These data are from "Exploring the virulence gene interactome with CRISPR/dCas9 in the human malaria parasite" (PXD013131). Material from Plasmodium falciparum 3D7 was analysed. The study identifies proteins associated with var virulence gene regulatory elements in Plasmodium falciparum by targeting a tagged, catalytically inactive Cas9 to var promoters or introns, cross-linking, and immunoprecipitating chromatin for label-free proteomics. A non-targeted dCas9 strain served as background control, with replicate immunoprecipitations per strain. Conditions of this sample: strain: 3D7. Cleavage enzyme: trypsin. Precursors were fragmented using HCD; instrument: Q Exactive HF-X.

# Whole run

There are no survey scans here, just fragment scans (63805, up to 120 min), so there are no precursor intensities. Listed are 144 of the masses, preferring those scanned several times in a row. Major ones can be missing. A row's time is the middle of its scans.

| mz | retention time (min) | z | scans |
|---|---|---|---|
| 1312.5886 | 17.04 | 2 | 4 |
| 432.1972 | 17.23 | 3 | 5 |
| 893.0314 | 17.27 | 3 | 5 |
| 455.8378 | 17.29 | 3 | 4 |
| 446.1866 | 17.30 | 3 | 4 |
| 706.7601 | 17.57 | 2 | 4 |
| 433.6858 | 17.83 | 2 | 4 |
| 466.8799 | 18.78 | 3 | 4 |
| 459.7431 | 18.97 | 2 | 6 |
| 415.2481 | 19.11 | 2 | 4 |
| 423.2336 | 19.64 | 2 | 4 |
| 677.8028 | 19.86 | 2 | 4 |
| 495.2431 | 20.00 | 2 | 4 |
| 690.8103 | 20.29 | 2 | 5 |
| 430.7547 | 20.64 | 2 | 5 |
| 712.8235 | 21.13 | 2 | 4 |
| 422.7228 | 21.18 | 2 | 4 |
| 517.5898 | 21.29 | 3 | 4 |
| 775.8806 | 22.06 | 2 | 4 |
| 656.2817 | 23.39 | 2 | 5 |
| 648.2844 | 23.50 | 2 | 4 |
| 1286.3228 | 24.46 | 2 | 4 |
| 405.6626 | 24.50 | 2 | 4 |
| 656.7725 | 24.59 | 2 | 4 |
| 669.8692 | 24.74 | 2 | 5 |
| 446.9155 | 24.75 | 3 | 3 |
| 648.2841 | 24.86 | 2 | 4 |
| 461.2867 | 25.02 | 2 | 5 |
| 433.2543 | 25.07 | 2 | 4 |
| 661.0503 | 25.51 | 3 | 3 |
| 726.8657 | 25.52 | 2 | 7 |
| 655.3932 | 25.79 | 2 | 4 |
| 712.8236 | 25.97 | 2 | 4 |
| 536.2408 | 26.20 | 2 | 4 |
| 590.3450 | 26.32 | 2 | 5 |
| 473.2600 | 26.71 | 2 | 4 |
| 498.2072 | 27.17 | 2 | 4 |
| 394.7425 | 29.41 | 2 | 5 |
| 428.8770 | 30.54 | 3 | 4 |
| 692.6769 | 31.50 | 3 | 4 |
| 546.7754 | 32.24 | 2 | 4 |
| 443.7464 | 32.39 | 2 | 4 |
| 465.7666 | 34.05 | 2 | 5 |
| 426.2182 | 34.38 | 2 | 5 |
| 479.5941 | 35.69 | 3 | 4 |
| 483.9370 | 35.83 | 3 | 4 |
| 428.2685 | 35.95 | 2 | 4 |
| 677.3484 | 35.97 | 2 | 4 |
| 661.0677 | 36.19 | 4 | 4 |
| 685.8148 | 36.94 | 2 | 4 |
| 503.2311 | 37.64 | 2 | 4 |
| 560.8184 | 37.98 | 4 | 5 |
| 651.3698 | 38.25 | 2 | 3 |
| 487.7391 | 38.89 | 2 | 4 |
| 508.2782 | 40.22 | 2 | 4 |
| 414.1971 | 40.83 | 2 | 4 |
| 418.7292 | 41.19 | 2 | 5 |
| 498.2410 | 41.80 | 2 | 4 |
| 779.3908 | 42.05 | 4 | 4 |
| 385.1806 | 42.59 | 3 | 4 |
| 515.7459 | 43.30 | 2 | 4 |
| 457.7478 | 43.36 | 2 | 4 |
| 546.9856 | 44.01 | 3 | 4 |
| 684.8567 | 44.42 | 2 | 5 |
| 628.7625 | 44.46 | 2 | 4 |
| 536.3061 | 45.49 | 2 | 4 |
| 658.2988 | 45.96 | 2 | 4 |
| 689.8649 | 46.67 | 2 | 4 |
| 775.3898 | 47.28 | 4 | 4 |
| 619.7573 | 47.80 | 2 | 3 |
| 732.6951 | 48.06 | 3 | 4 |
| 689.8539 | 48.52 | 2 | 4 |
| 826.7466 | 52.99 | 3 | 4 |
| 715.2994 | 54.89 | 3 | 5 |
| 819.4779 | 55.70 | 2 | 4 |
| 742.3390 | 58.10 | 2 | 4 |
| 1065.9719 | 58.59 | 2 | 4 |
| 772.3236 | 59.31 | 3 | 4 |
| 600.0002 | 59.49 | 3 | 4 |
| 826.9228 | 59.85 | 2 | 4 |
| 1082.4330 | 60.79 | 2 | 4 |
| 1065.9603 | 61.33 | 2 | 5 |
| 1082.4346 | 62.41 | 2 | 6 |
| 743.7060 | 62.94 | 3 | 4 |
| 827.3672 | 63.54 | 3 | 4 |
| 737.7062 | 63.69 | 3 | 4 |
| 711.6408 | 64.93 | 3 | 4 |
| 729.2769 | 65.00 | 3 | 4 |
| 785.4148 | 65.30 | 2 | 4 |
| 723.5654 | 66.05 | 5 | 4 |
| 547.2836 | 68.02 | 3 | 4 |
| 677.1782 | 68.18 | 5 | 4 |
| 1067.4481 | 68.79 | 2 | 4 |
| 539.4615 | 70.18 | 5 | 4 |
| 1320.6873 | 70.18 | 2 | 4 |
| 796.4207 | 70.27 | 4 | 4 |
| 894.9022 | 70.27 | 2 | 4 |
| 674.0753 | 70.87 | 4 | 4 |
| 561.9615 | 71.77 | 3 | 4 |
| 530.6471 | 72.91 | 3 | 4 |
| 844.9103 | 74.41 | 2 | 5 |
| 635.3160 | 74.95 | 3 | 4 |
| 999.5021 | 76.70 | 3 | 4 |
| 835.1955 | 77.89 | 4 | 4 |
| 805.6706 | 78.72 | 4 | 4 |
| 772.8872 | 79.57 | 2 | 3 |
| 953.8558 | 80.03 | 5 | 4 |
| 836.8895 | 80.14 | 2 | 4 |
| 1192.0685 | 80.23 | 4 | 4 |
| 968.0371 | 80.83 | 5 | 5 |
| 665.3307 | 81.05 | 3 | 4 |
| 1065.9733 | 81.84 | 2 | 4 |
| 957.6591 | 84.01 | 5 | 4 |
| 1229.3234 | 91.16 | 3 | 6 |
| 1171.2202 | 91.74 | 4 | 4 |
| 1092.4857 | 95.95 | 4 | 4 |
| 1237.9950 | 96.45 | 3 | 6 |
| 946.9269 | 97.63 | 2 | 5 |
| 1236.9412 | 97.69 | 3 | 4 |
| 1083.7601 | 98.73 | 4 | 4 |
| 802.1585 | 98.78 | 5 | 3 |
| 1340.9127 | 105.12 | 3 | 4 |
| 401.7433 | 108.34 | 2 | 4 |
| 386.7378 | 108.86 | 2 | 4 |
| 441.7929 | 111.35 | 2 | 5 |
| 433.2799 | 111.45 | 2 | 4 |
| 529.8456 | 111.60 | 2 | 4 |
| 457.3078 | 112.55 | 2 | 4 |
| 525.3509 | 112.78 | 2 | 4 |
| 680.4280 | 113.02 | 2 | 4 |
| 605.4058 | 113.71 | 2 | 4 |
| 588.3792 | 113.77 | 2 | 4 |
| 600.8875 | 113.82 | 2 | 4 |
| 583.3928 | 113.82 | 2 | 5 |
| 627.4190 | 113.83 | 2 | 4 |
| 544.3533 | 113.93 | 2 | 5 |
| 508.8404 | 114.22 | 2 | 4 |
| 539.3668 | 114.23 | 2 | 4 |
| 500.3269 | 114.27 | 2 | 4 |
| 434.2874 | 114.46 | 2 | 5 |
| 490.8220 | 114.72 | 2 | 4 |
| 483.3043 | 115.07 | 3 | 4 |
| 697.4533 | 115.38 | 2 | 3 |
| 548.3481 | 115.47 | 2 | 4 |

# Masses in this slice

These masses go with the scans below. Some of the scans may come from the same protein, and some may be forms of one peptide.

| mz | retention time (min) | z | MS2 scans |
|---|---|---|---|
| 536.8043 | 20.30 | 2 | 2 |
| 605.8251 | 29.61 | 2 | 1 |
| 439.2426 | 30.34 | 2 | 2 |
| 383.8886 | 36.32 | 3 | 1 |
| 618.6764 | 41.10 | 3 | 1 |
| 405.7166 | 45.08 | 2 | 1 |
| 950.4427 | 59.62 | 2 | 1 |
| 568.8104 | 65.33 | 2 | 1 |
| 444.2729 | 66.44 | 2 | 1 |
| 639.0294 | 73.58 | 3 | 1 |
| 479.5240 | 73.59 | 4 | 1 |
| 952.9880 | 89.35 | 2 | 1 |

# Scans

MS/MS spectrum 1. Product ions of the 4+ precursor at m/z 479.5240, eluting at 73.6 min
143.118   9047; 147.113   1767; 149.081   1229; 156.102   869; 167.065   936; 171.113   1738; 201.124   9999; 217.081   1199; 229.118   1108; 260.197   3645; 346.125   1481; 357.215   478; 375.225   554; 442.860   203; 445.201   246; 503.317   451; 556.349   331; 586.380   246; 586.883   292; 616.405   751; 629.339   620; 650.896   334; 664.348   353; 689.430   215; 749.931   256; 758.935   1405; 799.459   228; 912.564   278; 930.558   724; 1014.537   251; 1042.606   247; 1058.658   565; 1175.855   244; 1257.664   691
Candidate peptides:
#1 GLDISEEIKNSLLKDIK (prob. 0.99)
Protein: Eukaryotic translation initiation factor 2 subunit 1 (eIF2alpha, Q8IBH7)
Annotated peaks: 143.118 a2; 147.113 y1; 171.113 b2; 201.124 IS internal; 217.081 SE internal; 229.118 LD internal; 260.197 y2; 346.125 SEE internal; 357.215 y3-H2O; 375.225 y3; 503.317 y4; 586.380 y10++; 586.883 y10++ isotope; 616.405 y5; 650.896 y11++; 749.931 y13-H2O++; 758.935 y13++; 930.558 y8; 1058.658 y9

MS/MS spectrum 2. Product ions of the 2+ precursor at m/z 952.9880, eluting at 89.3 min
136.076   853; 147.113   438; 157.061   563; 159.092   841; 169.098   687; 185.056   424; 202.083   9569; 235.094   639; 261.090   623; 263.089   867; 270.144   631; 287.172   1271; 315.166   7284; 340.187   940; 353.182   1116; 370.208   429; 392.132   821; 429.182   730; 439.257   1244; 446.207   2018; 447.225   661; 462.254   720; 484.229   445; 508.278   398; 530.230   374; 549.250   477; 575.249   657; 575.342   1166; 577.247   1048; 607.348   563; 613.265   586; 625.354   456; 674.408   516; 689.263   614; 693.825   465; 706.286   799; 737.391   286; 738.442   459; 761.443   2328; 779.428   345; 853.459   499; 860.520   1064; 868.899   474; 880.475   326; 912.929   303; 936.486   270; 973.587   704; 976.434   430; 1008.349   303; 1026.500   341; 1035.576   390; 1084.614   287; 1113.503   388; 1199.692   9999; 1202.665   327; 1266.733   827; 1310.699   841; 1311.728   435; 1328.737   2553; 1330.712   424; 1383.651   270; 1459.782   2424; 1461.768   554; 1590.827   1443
Candidate peptides:
#1 SNIMMEPELVSVIDTVK (prob. 0.99)
Protein: Eukaryotic translation initiation factor 3 subunit A (PF3D7_1212700, Q8I5S6)
Annotated peaks: 147.113 y1; 185.056 b2-NH3; 202.083 b2; 235.094 MM-CO internal; 261.090 ME internal; 263.089 MM internal; 287.172 a3; 315.166 b3; 340.187 PEL internal; 392.132 MME internal; 429.182 b4-NH3; 439.257 PELV internal; 446.207 b4; 462.254 y4; 549.250 a5; 575.342 y5; 577.247 b5; 625.354 PELVSV internal; 674.408 y6; 689.263 b6-NH3; 706.286 b6; 761.443 y7; 860.520 y8; 973.587 y9; 1084.614 y10-H2O; 1199.692 y11; 1311.728 y12-NH3; 1328.737 y12; 1459.782 y13; 1590.827 y14

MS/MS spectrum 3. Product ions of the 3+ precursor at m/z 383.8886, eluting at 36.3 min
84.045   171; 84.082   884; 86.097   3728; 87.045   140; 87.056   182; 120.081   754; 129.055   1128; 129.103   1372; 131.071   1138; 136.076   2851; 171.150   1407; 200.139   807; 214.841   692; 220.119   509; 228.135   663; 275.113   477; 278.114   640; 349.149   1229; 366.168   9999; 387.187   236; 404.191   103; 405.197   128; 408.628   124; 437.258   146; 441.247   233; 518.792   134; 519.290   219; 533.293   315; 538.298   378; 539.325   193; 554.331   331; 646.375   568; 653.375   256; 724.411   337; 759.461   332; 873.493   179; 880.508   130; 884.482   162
Candidate peptides:
#1 LYNILKEEK (prob. 0.99)
Protein: Eukaryotic translation initiation factor 3 subunit A (PF3D7_1212700, Q8I5S6)
Annotated peaks: 84.045 imm E-H2O; 84.082 imm K-NH3; 86.097 imm L/I; 87.056 imm N; 129.103 y1-H2O; 136.076 imm Y; 387.187 y3-H2O; 405.197 y3; 437.258 y7++; 518.792 y8++; 533.293 y4; 646.375 y5; 759.461 y6; 873.493 y7

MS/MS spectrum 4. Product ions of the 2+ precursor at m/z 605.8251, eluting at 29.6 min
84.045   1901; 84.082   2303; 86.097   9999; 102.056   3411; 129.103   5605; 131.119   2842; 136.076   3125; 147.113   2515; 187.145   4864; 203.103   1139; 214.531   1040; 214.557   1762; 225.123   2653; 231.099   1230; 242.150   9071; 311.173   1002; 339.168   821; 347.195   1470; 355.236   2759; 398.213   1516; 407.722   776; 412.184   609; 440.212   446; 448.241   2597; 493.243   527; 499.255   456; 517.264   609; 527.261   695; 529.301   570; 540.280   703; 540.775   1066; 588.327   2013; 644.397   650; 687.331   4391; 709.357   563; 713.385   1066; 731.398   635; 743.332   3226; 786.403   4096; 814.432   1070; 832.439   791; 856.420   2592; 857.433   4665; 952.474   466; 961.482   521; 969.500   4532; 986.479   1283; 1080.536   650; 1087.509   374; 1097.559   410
Candidate peptides:
#1 IQLLSEEHNK (prob. 0.99)
Protein: Eukaryotic translation initiation factor 3 subunit A (PF3D7_1212700, Q8I5S6)
Annotated peaks: 84.045 imm E-H2O; 84.082 imm K-NH3; 86.097 imm L/I; 102.056 imm E; 129.103 y1-H2O; 147.113 y1; 225.123 b2-NH3; 242.150 b2; 355.236 b3; 398.213 y3; 527.261 y4; 540.280 y9-H2O++; 540.775 y9-NH3++; 743.332 y6; 856.420 y7; 952.474 y8-NH3; 969.500 y8; 1080.536 y9-NH3; 1097.559 y9

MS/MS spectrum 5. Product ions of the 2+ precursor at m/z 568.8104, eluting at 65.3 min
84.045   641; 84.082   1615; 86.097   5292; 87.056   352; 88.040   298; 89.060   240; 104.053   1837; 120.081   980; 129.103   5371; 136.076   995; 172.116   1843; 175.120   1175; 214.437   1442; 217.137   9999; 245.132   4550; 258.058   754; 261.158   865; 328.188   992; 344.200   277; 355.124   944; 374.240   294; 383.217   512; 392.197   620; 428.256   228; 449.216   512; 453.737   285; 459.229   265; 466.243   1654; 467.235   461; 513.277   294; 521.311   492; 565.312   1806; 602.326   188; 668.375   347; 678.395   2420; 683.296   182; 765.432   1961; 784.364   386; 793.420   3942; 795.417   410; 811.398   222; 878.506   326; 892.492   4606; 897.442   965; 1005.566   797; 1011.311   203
Candidate peptides:
#1 MLVDLVYQR (prob. 0.99)
Protein: Eukaryotic translation initiation factor 3 subunit A (PF3D7_1212700, Q8I5S6)
Annotated peaks: 84.045 imm Q-NH3; 86.097 imm L/I; 88.040 imm D; 104.053 imm M; 136.076 imm Y; 175.120 y1; 217.137 a2; 245.132 b2; 328.188 LVD internal; 344.200 b3; 449.216 y3-NH3; 459.229 b4; 466.243 y3; 565.312 y4; 678.395 y5; 793.420 y6; 892.492 y7; 1005.566 y8
Another precursor seems to contribute: QENLSEKLPFFLNK (3+), giving 261.158 y2; 374.240 y3; 521.311 y4; 668.375 y5; 765.432 y6

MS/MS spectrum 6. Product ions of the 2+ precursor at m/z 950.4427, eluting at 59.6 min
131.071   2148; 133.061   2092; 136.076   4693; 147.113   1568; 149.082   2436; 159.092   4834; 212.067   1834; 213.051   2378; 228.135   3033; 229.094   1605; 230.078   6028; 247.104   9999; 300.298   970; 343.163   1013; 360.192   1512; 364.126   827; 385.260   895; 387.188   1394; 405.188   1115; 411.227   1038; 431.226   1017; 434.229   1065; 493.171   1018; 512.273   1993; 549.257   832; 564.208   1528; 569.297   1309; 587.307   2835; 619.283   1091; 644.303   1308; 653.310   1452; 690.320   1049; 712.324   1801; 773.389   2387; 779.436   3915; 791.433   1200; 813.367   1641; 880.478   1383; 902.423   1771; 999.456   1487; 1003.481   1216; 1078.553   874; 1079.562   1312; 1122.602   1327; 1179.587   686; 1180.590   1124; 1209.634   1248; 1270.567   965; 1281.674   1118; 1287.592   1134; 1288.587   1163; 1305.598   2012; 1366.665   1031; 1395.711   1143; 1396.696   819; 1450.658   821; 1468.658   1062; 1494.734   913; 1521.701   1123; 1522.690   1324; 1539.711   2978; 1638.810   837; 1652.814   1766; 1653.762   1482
Candidate peptides:
#1 KEESIWETSNTYAINN picked at isotope +1 (prob. 0.99)
Protein: ethanolamine-phosphate cytidylyltransferase (PF3D7_1347700, Q8IDM2)
Annotated peaks: 133.061 y1; 136.076 imm Y; 159.092 imm W; 228.135 IN internal; 229.094 y2-H2O; 230.078 y2-NH3; 247.104 y2; 343.163 y3-NH3; 360.192 y3; 387.188 b3; 431.226 y4; 569.297 b5-H2O; 587.307 b5; 644.303 b11-H2O++; 653.310 b11++; 773.389 b6; 902.423 b7; 1003.481 b8; 1287.592 b11-H2O; 1288.587 b11-NH3; 1305.598 b11; 1450.658 b12-H2O; 1468.658 b12; 1521.701 b13-H2O; 1522.690 b13-NH3; 1539.711 b13

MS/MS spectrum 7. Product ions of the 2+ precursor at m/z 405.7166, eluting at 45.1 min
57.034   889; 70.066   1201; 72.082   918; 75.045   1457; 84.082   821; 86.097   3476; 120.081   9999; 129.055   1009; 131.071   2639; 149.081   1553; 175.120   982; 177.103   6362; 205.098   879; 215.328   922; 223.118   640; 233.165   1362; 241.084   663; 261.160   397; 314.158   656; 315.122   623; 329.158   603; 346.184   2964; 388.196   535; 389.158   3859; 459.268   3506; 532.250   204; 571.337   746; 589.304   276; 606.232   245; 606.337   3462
Candidate peptides:
#1 GFFINGR (prob. 0.95)
Protein: Gametocytogenesis-implicated protein (PF3D7_0935600, Q8I2G4)
Annotated peaks: 86.097 imm L/I; 120.081 imm F; 175.120 y1; 177.103 a2; 205.098 b2; 233.165 FI-CO internal; 261.160 FI internal; 329.158 y3-NH3; 346.184 y3; 459.268 y4; 606.337 y5

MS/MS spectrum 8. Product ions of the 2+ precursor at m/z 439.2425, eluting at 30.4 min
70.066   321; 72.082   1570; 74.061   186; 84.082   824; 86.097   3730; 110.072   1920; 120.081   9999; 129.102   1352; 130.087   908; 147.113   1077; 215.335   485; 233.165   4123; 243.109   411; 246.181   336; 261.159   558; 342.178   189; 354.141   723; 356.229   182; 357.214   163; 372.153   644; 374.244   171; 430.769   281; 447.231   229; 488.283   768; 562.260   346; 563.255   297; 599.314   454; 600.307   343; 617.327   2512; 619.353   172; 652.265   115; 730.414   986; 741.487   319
Candidate peptides:
#1 FLENQVK (prob. 0.90)
Annotated peaks: 72.082 imm V; 84.082 imm K-NH3; 86.097 imm L/I; 120.081 imm F; 129.102 y1-H2O; 130.087 y1-NH3; 147.113 y1; 233.165 a2; 243.109 NQ internal; 246.181 y2; 261.159 b2; 342.178 NQV internal; 354.141 ENQ-H2O internal; 356.229 y3-H2O; 357.214 y3-NH3; 372.153 ENQ internal; 374.244 y3; 488.283 y4; 599.314 y5-H2O; 600.307 y5-NH3; 617.327 y5; 730.414 y6

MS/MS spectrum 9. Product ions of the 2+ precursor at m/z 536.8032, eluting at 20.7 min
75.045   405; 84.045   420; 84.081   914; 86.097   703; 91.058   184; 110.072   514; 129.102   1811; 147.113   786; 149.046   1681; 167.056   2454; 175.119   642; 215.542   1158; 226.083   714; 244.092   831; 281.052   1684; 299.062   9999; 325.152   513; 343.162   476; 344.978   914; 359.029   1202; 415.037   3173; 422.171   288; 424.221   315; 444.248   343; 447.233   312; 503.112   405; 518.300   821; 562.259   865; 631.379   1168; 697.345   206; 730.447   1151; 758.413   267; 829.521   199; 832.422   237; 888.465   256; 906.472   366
Candidate peptides:
#1 ENVVLNKEK (prob. 0.99)
Protein: Eukaryotic translation initiation factor 3 subunit A (PF3D7_1212700, Q8I5S6)
Annotated peaks: 84.045 imm E-H2O; 84.081 imm K-NH3; 86.097 imm L/I; 129.102 y1-H2O; 147.113 y1; 226.083 b2-H2O; 244.092 b2; 325.152 b3-H2O; 343.162 b3; 424.221 b4-H2O; 518.300 y4; 631.379 y5; 730.447 y6; 829.521 y7

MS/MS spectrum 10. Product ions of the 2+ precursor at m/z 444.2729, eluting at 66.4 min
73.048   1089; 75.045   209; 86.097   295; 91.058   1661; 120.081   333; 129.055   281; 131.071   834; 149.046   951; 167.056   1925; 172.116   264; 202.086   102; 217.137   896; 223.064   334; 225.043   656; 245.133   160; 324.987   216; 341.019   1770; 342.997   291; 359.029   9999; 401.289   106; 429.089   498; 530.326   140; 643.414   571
Candidate peptides:
#1 MILEILR (prob. 0.90)
Protein: Eukaryotic translation initiation factor 3 subunit A (PF3D7_1212700, Q8I5S6)
Annotated peaks: 86.097 imm L/I; 217.137 a2; 245.133 b2; 401.289 y3; 530.326 y4; 643.414 y5

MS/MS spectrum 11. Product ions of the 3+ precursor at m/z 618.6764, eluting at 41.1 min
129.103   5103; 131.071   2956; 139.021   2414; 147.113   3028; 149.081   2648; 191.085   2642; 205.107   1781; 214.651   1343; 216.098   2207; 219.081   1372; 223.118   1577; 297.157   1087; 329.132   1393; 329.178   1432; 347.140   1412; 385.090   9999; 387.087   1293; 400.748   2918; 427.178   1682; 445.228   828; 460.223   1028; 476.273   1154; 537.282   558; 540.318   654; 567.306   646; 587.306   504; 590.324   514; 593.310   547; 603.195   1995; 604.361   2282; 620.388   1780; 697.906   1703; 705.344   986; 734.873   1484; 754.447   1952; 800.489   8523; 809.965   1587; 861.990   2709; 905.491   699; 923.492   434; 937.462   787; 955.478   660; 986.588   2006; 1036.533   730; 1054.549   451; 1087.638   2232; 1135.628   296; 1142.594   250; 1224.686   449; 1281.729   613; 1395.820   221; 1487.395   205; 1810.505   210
Candidate peptides:
#1 MSQLLGHTSVPVKESLK (prob. 0.99)
Protein: Eukaryotic translation initiation factor 3 subunit A (PF3D7_1212700, Q8I5S6)
Annotated peaks: 129.103 y1-H2O; 147.113 y1; 191.085 a2; 216.098 SQ internal; 219.081 b2; 329.132 b3-H2O; 347.140 b3; 400.748 y7++; 460.223 b4; 476.273 y4; 604.361 y5; 697.906 y13++; 754.447 y14++; 800.489 y7; 809.965 y15-NH3++; 861.990 y16++; 937.462 b9-H2O; 955.478 b9; 986.588 y9; 1036.533 b10-H2O; 1054.549 b10; 1087.638 y10; 1224.686 y11; 1281.729 y12

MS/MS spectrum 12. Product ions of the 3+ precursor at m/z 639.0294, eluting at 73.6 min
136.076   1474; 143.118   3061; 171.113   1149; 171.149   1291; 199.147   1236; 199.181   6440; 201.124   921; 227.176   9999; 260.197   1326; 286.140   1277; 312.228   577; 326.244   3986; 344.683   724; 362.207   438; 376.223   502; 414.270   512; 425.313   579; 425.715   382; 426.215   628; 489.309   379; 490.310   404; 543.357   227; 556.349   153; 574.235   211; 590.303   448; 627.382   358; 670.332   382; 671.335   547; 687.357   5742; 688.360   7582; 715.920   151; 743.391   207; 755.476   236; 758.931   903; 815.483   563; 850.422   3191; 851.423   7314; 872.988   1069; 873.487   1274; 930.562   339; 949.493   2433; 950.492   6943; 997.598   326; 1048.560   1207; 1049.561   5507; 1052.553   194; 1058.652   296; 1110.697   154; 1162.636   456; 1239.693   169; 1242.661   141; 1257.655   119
The same neutral mass as scan 1, at another charge and at about the same time. Shared peaks include scan 1's b2, y2, y8, y9 and y13++.
Candidate peptides:
#1 GLDISEEIKNSLLKDIK (prob. 0.90)
Protein: Eukaryotic translation initiation factor 2 subunit 1 (eIF2alpha, Q8IBH7)
Annotated peaks: 143.118 a2; 171.113 b2; 260.197 y2; 286.140 b3; 758.931 y13++; 815.483 y14++; 872.988 y15++; 873.487 y15++ isotope; 930.562 y8; 1058.652 y9
Another precursor seems to contribute: LLVVYPWTQR (2+), giving 227.176 b2; 326.244 b3; 425.313 b4; 590.303 y4; 687.357 y5; 850.422 y6; 949.493 y7; 1048.560 y8

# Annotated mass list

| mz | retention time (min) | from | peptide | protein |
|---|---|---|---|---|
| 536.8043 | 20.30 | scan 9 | ENVVLNKEK | Eukaryotic translation initiation factor 3 subunit A (Q8I5S6) |
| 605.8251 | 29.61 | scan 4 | IQLLSEEHNK | Eukaryotic translation initiation factor 3 subunit A (Q8I5S6) |
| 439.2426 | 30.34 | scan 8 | FLENQVK | - |
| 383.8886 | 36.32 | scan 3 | LYNILKEEK | Eukaryotic translation initiation factor 3 subunit A (Q8I5S6) |
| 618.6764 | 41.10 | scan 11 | MSQLLGHTSVPVKESLK | Eukaryotic translation initiation factor 3 subunit A (Q8I5S6) |
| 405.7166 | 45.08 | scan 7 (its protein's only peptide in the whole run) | GFFINGR | Gametocytogenesis-implicated protein (Q8I2G4) (rests on one peptide) |
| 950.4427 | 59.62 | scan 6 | KEESIWETSNTYAINN picked at isotope +1 | ethanolamine-phosphate cytidylyltransferase (Q8IDM2) |
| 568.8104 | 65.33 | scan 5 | MLVDLVYQR | Eukaryotic translation initiation factor 3 subunit A (Q8I5S6) |
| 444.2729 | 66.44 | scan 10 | MILEILR | Eukaryotic translation initiation factor 3 subunit A (Q8I5S6) |
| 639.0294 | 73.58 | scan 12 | GLDISEEIKNSLLKDIK | eIF2alpha |
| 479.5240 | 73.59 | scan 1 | GLDISEEIKNSLLKDIK | eIF2alpha |
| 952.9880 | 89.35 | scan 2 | SNIMMEPELVSVIDTVK | Eukaryotic translation initiation factor 3 subunit A (Q8I5S6) |

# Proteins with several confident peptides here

- Scans 2, 3, 4, 5, 9, 10 and 11: 7 peptides of Eukaryotic translation initiation factor 3 subunit A (PF3D7_1212700, Q8I5S6). These scans cover residues 107-115, 159-165, 268-284, 471-487, 584-592, 712-721 and 937-945 of its 1377 residues.